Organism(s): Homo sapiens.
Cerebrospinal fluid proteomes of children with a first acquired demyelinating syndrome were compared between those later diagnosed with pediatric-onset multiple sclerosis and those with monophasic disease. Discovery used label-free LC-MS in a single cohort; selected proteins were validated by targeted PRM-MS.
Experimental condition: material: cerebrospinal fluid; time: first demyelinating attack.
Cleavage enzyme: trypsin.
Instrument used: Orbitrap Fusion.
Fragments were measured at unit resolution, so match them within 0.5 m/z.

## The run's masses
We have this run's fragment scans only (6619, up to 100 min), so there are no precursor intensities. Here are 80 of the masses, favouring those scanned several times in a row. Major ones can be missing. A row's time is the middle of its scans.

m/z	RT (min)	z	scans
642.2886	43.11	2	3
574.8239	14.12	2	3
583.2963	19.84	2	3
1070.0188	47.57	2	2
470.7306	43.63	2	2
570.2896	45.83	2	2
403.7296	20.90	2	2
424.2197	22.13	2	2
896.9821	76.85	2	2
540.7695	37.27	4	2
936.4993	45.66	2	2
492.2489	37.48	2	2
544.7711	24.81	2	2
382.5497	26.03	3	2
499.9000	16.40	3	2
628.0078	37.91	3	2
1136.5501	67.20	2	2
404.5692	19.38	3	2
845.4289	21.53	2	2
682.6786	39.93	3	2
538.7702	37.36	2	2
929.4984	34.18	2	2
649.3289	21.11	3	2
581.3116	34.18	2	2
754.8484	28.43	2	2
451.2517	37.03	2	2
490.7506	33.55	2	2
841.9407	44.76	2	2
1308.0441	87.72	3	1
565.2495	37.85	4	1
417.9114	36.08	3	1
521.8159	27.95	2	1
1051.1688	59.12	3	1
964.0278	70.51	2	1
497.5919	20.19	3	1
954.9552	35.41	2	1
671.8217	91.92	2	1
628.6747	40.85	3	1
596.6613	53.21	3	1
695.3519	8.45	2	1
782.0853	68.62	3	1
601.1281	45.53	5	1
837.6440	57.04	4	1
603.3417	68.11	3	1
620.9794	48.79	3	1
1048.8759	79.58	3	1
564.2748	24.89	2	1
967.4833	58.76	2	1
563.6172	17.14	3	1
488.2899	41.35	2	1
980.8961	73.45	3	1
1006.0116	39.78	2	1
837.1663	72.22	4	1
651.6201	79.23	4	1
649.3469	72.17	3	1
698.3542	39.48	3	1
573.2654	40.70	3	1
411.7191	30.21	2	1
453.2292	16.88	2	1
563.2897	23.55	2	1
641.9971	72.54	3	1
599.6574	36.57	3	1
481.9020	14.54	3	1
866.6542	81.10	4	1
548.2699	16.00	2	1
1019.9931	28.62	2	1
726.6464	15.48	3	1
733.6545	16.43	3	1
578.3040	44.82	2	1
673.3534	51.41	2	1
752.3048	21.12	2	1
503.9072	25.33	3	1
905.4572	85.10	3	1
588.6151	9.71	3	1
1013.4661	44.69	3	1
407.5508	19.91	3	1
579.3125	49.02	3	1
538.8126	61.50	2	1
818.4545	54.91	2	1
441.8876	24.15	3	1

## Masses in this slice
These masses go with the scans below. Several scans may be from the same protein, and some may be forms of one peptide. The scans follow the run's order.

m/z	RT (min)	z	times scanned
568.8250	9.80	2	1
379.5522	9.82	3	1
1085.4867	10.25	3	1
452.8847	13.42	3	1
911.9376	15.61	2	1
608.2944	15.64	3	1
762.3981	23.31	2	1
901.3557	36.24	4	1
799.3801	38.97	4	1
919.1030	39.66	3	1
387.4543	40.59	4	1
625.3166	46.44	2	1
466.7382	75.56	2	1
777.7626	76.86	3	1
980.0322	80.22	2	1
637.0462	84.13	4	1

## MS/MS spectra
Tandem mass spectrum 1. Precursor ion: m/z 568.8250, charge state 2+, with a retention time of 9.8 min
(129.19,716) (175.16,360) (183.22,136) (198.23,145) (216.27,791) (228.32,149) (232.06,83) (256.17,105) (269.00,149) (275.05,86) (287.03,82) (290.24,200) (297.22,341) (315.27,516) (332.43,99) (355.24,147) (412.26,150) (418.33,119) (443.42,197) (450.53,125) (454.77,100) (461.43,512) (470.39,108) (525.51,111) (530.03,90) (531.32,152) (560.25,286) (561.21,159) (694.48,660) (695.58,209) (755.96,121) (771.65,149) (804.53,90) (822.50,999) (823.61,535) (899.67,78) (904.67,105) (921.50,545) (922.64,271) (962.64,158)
Candidate: SKVQYLKDR
Conf.: 0.99
From: Chitinase-3-like protein 1 (CHI3L1, P36222)
Ion assignments: 822.50 y(6); 216.27 b(2); 694.48 y(5); 921.50 y(7); 823.61 y(6) iso1; 315.27 b(3); 461.43 y(7)^2; 175.16 y(1); 297.22 b(3)-18; 922.64 y(7) iso1; 695.58 y(5) iso1; 290.24 y(2); 443.42 b(4); 962.64 b(8); 531.32 y(4); 198.23 b(2)-18; 418.33 y(3); 525.51 y(8)^2; 804.53 y(6)-18

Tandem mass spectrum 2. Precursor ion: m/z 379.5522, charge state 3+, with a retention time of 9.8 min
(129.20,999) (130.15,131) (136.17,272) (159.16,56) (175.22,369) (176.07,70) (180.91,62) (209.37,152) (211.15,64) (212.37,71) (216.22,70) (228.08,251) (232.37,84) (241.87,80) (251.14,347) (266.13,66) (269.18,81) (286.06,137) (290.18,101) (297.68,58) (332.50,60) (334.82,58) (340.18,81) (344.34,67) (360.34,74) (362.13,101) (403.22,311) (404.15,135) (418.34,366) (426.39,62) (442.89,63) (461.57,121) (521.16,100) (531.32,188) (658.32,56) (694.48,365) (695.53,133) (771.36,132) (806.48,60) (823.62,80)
Same neutral mass as scan 1, in a different charge state and at about the same time. Recurring here: that scan's b(2), y(1), y(2), y(3), y(4), y(5) and y(7)^2.
Candidate: SKVQYLKDR
Conf.: 0.99
From: Chitinase-3-like protein 1 (CHI3L1, P36222)
Ion assignments: 175.22 y(1); 418.34 y(3); 694.48 y(5); 136.17 Imm-Y; 531.32 y(4); 695.53 y(5) iso1; 461.57 y(7)^2; 290.18 y(2); 232.37 y(5)^3; 360.34 b(6)^2; 216.22 b(2); 266.13 y(4)^2; 426.39 b(4)-17

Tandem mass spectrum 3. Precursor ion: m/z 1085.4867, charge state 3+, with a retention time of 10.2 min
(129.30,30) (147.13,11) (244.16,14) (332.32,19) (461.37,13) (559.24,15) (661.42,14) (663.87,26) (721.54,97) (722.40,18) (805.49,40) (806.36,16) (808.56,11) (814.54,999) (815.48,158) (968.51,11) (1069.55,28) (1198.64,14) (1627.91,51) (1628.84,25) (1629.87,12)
Candidate: QAATEC[Carbamidomethyl]M[Oxidation]C[Carbamidomethyl]NM[Oxidation]VLHKEVQERFLADGNDR
Conf.: 0.60
Also possible: none of these (prob. 0.40)
From: Protein unc-45 homolog B (UNC45B, Q8IWX7), if the peptide is right
Ion assignments: 721.54 b(12)^2; 661.42 b(6); 461.37 y(4); 968.51 b(8)

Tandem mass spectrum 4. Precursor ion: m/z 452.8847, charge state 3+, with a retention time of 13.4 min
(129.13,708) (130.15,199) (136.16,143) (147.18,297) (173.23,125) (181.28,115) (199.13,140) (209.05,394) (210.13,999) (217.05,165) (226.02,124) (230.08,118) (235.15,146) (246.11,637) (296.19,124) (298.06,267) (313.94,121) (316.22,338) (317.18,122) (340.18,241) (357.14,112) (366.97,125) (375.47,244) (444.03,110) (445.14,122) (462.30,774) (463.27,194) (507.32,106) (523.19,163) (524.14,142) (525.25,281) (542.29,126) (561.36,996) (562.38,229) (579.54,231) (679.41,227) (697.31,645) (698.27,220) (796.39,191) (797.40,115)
Candidate: AHSDGGDGVVSQ[Deamidated]VK
Conf.: 0.98
From: Contactin-1 (CNTN1, Q12860)
Ion assignments: 561.36 y(5); 462.30 y(4); 129.13 y(1)-18; 697.31 b(8); 246.11 y(2); 209.05 b(2); 147.18 y(1); 525.25 b(6); 340.18 b(8)-18^2; 562.38 y(5) iso1; 698.27 b(8) iso1; 463.27 y(4) iso1; 796.39 b(9); 296.19 b(3); 797.40 b(9) iso1; 507.32 b(6)-18

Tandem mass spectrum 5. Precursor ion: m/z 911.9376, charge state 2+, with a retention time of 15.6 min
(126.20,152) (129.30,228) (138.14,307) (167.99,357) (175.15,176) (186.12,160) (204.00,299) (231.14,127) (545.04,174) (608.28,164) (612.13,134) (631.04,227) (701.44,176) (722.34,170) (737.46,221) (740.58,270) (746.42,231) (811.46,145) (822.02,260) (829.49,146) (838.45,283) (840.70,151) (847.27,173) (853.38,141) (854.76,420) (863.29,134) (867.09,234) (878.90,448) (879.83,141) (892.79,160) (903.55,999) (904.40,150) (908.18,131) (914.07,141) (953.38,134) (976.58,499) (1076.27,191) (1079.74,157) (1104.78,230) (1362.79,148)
Candidate: DSQ[Deamidated]EEEKTEALTSAKR
Conf.: 0.55
Also possible: none of these (prob. 0.45)
From: Gelsolin (GSN, P06396), if the peptide is right
Ion assignments: 976.58 y(9); 854.76 y(15)^2; 746.42 y(7); 1104.78 y(10); 737.46 y(13)-18^2; 701.44 b(6)-18; 175.15 y(1) or a(2); 847.27 b(7); 1362.79 y(12); 829.49 b(7)-18

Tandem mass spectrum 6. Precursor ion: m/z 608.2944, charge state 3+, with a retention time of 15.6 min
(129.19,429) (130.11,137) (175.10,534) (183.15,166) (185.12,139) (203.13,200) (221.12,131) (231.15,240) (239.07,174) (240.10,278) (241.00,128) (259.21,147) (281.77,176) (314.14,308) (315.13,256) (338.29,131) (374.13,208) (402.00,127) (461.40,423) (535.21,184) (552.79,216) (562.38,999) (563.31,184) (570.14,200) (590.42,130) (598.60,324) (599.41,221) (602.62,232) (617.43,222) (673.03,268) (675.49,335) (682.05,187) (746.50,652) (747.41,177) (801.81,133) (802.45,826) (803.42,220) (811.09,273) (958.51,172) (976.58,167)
Candidate: DSQ[Deamidated]EEEKTEALTSAKR
Conf.: 0.98
From: Gelsolin (GSN, P06396)
Ion assignments: 562.38 y(5); 746.50 y(7); 175.10 y(1) or a(2); 461.40 y(4); 675.49 y(6); 314.14 b(3)-18; 811.09 y(14)^2; 673.03 b(12)-18^2 or y(12)-18^2; 231.15 y(4)^2 or b(4)^2; 602.62 parent-18^3; 617.43 y(11)^2; 552.79 y(10)^2; 570.14 y(15)^3; 203.13 b(2); 682.05 y(12)^2 or b(12)^2; 563.31 y(5) iso1; 747.41 y(7) iso1; 281.77 y(5)^2; 976.58 y(9); 185.12 b(2)-18; 338.29 y(6)^2

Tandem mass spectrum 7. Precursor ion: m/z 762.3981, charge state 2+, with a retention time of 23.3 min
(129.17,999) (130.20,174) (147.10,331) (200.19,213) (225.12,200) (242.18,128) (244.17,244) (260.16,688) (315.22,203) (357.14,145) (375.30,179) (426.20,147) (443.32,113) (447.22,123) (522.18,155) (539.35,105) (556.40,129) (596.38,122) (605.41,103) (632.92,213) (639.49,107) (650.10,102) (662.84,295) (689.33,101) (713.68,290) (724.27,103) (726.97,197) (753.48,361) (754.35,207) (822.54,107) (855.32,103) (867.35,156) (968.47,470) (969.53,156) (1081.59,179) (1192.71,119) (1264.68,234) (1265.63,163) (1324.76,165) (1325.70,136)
Candidate: AKDQLTCNKFDLK
Conf.: 0.99
From: Complement C3 (C3, P01024)
Ion assignments: 129.17 y(1)-18; 260.16 y(2); 968.47 y(8); 753.48 parent-18^2; 147.10 y(1); 662.84 y(11)^2; 1264.68 b(11); 632.92 b(11)^2; 200.19 b(2); 315.22 b(3); 726.97 y(12)^2; 375.30 y(3); 1081.59 y(9); 1324.76 y(11); 1265.63 b(11) iso1; 867.35 y(7); 969.53 y(8) iso1; 522.18 y(4); 426.20 b(4)-17; 357.14 y(3)-18; 1325.70 y(11) iso1; 556.40 b(5); 242.18 y(2)-18; 1192.71 y(10)-17; 443.32 b(4); 639.49 b(6)-18; 539.35 b(5)-17; 605.41 y(10)^2; 689.33 b(12)^2

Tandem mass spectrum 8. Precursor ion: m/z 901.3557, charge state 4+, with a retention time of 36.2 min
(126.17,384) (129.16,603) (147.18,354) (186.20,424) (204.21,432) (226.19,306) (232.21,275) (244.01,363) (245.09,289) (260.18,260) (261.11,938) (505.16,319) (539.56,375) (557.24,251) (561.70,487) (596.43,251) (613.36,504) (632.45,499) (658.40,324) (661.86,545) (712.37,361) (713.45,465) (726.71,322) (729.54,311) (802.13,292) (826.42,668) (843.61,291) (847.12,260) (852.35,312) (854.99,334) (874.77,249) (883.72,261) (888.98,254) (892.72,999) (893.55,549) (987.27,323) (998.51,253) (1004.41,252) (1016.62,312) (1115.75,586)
Candidate: MQEDEFDQGNQEQEDNSNAEMEEENASNVNK
Conf.: 0.60
Also possible: none of these (prob. 0.40)
From: SPARC-like protein 1 (SPARCL1, Q14515), if the peptide is right
Ion assignments: 261.11 y(2); 129.16 y(1)-18; 632.45 y(6); 147.18 y(1); 232.21 a(2); 260.18 b(2); 1004.41 y(9)

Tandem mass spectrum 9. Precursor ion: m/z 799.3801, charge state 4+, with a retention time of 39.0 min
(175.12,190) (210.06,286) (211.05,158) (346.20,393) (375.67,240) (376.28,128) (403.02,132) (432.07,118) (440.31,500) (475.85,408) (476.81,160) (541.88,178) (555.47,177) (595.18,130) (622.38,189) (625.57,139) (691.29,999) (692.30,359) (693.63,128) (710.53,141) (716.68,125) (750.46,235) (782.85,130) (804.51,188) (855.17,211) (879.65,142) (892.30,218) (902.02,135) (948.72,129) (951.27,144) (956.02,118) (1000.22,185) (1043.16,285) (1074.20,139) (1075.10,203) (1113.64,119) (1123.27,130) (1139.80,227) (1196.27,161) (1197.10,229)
Candidate: RHQEAQEAC[Carbamidomethyl]SSQGLILHGSGMLLPC[Carbamidomethyl]GSDR
Conf.: 0.99
From: Amyloid beta precursor like protein 1 (APLP1, P51693)
Ion assignments: 691.29 y(6); 440.31 b(7)^2; 475.85 b(8)^2; 346.20 y(6)^2; 692.30 y(6) iso1; 1043.16 y(20)^2; 375.67 b(6)^2; 750.46 b(6) or y(14)^2; 1139.80 b(21)^2; 892.30 y(17)^2; 175.12 y(1); 622.38 b(5); 804.51 y(7); 1196.27 b(22)^2; 879.65 b(7); 1074.20 b(20)^2; 625.57 y(12)^2; 403.02 y(7)^2; 595.18 y(17)^3; 1123.27 y(21)^2; 716.68 b(20)^3; 956.02 y(18)^2

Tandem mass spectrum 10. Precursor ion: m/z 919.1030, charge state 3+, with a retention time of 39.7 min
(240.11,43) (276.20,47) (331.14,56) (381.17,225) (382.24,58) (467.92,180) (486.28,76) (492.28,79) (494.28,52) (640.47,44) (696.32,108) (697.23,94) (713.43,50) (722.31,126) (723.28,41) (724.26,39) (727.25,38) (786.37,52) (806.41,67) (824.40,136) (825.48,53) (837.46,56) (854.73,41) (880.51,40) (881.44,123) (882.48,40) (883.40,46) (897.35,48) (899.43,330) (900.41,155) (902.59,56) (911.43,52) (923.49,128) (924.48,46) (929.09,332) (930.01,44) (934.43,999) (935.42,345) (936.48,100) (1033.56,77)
Candidate: EGVQKEDIPPADLSDQVPDTESETR
Conf.: 0.90
From: Complement C3 (C3, P01024)
Ion assignments: 934.43 y(8); 935.42 y(8) iso1; 929.09 y(17)^2; 899.43 b(8); 467.92 y(8)^2; 900.41 b(8) iso1; 824.40 y(22)^3; 722.31 y(6); 881.44 b(8)-18; 492.28 y(4); 1033.56 y(9); 837.46 y(7); 902.59 b(17)-18^2; 911.43 b(17)^2; 786.37 b(7); 276.20 y(2); 640.47 b(12)^2; 723.28 y(6) iso1; 880.51 y(16)^2

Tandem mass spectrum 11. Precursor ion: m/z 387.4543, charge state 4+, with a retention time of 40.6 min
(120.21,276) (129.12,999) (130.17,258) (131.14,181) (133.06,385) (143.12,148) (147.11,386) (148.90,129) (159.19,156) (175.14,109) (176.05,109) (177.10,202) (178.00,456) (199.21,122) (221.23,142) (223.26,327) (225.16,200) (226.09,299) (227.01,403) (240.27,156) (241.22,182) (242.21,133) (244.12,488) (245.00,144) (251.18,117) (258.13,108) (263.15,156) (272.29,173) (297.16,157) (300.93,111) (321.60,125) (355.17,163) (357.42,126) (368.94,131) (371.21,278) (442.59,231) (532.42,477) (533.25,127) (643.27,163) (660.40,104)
Candidate: AAFPPPEQKTAFDK
Conf.: 0.85
Also possible: none of these (prob. 0.15)
From: SR-related and CTD-associated factor 4 (SCAF4, O95104)
Ion assignments: 129.12 y(1)-18; 532.42 y(9)^2; 147.11 y(1); 120.21 Imm-F; 643.27 b(12)^2; 143.12 b(2)

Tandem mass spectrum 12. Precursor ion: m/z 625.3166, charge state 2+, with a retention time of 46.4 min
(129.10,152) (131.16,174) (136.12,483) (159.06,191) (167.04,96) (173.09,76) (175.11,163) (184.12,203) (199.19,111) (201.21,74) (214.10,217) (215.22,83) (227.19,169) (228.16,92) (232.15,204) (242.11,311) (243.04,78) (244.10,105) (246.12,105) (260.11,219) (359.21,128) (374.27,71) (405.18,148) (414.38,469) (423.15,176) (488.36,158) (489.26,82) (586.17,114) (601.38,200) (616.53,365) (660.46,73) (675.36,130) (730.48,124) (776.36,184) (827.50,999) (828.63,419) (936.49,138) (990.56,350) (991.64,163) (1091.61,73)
Candidate: QMYPELQ[Deamidated]IAR
Conf.: 0.99
From: Amyloid beta precursor like protein 1 (APLP1, P51693)
Ion assignments: 827.50 y(7); 136.12 Imm-Y; 414.38 y(7)^2; 828.63 y(7) iso1; 616.53 parent-18^2; 990.56 y(8); 242.11 b(2)-18; 260.11 b(2); 232.15 a(2); 601.38 y(5); 423.15 b(3); 991.64 y(8) iso1; 175.11 y(1); 488.36 y(4); 405.18 b(3)-18; 359.21 y(3); 730.48 y(6); 246.12 y(2)

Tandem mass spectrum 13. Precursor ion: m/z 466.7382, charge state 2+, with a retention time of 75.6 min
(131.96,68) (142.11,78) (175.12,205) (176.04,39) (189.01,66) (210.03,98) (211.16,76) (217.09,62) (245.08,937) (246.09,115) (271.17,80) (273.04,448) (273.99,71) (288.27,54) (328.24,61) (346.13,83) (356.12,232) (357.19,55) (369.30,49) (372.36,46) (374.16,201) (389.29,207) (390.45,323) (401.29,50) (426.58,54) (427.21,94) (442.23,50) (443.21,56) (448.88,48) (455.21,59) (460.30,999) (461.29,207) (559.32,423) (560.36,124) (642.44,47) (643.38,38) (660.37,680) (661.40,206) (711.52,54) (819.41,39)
Candidate: DEELASLR
Conf.: 0.55
Also possible: none of these (prob. 0.45)
From: Protein FAM180A (FAM180A, Q6UWF9), if the peptide is right
Ion assignments: 245.08 b(2); 559.32 y(5); 356.12 b(3)-18; 175.12 y(1); 374.16 b(3); 560.36 y(5) iso1; 346.13 a(3); 271.17 y(2)-17 or y(5)-18^2; 217.09 a(2); 288.27 y(2)

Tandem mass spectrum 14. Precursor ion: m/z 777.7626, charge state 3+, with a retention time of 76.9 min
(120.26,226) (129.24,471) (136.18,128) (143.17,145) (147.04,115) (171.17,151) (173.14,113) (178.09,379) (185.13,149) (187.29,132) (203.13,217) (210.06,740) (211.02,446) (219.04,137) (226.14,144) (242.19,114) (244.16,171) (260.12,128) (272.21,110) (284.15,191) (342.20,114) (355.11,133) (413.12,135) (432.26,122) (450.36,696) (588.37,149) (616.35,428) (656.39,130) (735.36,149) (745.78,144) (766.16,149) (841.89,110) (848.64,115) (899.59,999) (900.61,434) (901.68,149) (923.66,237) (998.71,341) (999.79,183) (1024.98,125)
Candidate: LGIAMSEEIEFIVPSVPKFPK
Conf.: 0.99
From: Neural cell adhesion molecule L1-like protein (CHL1, O00533)
Ion assignments: 899.59 y(8); 450.36 y(8)^2; 900.61 y(8) iso1; 616.35 y(5); 178.09 b(4)^2; 998.71 y(9); 923.66 y(16)^2; 284.15 b(3); 999.79 y(9) iso1; 244.16 y(2); 171.17 b(2); 143.17 a(2); 226.14 y(2)-18; 355.11 b(4); 260.12 y(4)^2; 1024.98 y(18)^2; 147.04 y(1)

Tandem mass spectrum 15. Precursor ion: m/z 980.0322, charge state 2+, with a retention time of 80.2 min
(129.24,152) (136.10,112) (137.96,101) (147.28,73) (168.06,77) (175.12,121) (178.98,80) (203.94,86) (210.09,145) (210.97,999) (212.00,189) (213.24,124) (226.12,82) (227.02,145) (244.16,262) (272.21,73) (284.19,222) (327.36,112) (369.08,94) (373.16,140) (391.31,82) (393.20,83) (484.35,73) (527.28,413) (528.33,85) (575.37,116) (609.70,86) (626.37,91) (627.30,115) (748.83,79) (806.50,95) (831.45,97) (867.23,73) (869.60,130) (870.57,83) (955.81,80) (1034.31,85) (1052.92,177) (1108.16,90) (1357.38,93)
Relative to scan 14, this peptide measures about 372.22 Da lighter. Recurring here: scan 14's b(3), y(1) and y(2). Moved by the same mass: that scan's y(8) to 527.28 (y(5) here), y(9) to 626.37 (y(6) here).
Candidate: LGIAMSEEIEFIVPSVPK
Conf.: 0.90
From: Neural cell adhesion molecule L1-like protein (CHL1, O00533)
Ion assignments: 527.28 y(5); 244.16 y(2); 284.19 b(3); 869.60 y(8)-17; 831.45 b(8); 626.37 y(6); 528.33 y(5) iso1; 870.57 y(8)-17 iso1; 226.12 y(2)-18; 147.28 y(1)

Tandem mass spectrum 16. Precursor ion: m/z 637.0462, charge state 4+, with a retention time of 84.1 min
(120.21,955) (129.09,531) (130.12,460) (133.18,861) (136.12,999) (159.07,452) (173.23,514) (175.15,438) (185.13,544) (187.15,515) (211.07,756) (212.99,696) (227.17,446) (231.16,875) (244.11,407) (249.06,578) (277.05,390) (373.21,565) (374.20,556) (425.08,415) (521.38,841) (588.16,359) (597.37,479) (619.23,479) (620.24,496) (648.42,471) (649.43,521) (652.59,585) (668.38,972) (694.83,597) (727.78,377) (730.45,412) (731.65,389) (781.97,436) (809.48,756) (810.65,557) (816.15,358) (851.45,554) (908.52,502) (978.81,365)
Candidate: KDM[Oxidation]NDTLTSALMGAC[Carbamidomethyl]VTASAMPSR as its M+1 isotope
Conf.: 0.15
Also possible: KDMNDTLTSALM[Oxidation]GAC[Carbamidomethyl]VTASAMPSR as its M+1 isotope (prob. 0.10); none of these (prob. 0.75)
Same sequence; the site is what is uncertain.
From: Nucleolar MIF4G domain-containing protein 1 (NOM1, Q5C9Z4), if the peptide is right
Ion assignments under the best match: 620.24 b(5); 648.42 y(6); 175.15 y(1); 244.11 b(2)

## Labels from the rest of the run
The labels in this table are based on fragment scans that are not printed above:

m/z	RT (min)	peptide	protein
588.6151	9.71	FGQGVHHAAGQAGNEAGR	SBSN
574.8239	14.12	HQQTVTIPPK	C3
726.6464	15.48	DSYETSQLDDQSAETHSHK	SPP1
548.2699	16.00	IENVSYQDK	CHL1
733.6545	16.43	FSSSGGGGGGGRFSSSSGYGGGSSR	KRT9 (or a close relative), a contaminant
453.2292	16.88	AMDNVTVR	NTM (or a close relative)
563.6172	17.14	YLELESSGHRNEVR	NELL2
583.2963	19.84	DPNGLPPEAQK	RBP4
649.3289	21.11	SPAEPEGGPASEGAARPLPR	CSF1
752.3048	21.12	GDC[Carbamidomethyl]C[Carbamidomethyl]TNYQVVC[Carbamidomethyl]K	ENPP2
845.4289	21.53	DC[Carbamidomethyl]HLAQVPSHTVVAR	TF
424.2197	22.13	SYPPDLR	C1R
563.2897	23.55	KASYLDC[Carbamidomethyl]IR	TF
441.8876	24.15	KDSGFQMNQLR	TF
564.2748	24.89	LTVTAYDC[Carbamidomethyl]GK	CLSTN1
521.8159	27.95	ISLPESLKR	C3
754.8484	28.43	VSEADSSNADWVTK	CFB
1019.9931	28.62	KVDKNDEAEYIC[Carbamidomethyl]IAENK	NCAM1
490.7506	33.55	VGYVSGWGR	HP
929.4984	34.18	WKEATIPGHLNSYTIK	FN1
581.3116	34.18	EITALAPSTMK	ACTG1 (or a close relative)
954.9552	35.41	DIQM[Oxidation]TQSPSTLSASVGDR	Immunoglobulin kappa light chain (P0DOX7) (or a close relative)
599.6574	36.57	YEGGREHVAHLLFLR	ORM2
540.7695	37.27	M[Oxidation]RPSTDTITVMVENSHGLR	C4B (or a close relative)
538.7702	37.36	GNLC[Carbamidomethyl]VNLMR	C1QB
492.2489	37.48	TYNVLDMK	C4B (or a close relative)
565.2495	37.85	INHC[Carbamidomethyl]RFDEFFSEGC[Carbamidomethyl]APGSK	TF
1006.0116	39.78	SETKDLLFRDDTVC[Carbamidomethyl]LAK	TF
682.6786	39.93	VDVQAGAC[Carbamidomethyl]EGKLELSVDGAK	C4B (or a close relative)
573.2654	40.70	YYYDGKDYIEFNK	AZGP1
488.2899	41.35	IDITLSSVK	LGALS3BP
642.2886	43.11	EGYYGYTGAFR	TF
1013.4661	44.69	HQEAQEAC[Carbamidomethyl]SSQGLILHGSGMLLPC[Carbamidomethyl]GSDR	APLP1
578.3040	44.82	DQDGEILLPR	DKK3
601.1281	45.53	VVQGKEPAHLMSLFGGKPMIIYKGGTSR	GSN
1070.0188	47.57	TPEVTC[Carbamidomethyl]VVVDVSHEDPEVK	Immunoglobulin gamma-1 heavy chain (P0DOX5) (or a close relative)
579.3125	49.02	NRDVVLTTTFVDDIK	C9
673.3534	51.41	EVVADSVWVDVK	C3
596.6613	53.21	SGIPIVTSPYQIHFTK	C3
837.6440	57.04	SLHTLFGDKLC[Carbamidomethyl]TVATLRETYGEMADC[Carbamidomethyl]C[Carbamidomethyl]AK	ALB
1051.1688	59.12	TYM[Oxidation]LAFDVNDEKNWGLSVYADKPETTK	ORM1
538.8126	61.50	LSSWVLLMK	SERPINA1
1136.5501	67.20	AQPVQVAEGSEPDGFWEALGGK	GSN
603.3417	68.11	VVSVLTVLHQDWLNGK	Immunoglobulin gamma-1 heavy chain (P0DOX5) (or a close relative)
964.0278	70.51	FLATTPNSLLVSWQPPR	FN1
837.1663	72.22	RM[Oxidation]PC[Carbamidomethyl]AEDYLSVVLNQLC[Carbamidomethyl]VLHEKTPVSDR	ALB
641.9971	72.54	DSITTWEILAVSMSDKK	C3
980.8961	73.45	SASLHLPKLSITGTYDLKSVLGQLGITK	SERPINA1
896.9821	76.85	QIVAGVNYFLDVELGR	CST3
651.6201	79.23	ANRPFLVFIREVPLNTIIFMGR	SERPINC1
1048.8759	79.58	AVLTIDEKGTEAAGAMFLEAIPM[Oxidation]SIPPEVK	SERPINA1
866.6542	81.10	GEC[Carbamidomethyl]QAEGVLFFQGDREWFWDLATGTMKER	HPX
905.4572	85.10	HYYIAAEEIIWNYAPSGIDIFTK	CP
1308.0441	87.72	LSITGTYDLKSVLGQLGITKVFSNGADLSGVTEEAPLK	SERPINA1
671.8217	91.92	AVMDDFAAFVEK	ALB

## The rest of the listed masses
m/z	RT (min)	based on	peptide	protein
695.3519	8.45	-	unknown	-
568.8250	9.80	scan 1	SKVQYLKDR	CHI3L1
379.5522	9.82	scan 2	SKVQYLKDR	CHI3L1
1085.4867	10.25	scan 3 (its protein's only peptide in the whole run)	QAATEC[Carbamidomethyl]M[Oxidation]C[Carbamidomethyl]NM[Oxidation]VLHKEVQERFLADGNDR (uncertain)	UNC45B, if the peptide is right (rests on one peptide)
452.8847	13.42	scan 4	AHSDGGDGVVSQ[Deamidated]VK	CNTN1
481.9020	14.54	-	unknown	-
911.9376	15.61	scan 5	DSQ[Deamidated]EEEKTEALTSAKR (uncertain)	GSN, if the peptide is right
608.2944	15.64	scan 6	DSQ[Deamidated]EEEKTEALTSAKR	GSN
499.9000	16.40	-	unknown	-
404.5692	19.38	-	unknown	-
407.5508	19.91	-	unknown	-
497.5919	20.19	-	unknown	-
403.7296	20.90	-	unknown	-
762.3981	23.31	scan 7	AKDQLTCNKFDLK	C3
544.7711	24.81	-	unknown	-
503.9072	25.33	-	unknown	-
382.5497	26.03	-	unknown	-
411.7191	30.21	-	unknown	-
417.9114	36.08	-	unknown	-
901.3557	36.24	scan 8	MQEDEFDQGNQEQEDNSNAEMEEENASNVNK (uncertain)	SPARCL1, if the peptide is right
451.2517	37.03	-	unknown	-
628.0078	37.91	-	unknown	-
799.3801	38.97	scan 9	RHQEAQEAC[Carbamidomethyl]SSQGLILHGSGMLLPC[Carbamidomethyl]GSDR	APLP1
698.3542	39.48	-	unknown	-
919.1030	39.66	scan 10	EGVQKEDIPPADLSDQVPDTESETR	C3
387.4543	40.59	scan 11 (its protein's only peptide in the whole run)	AAFPPPEQKTAFDK	SCAF4 (rests on one peptide)
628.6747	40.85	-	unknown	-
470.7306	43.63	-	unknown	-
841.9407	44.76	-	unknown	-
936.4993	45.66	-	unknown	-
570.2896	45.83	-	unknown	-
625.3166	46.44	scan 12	QMYPELQ[Deamidated]IAR	APLP1
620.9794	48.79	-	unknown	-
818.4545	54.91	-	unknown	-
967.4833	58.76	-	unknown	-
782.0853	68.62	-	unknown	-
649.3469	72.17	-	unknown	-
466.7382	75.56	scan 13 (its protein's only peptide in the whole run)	DEELASLR (uncertain)	FAM180A, if the peptide is right (rests on one peptide)
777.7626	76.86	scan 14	LGIAMSEEIEFIVPSVPKFPK	CHL1
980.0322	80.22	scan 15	LGIAMSEEIEFIVPSVPK	CHL1
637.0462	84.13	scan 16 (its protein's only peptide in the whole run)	KDM[Oxidation]NDTLTSALMGAC[Carbamidomethyl]VTASAMPSR as its M+1 isotope (only a guess)	NOM1, if the peptide is right (rests on one peptide)

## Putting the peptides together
- Scans 7 and 10: 2 peptides of Complement C3 (C3, P01024). These scans cover residues 955-979 and 1352-1364 of its 1663 residues.
- Scans 9 and 12: 2 peptides of Amyloid beta precursor like protein 1 (APLP1, P51693). These scans cover residues 97-106 and 173-201 of its 650 residues.
- Scans 14 and 15: 2 peptides of Neural cell adhesion molecule L1-like protein (CHL1, O00533). These scans cover residues 115-135 of its 1208 residues.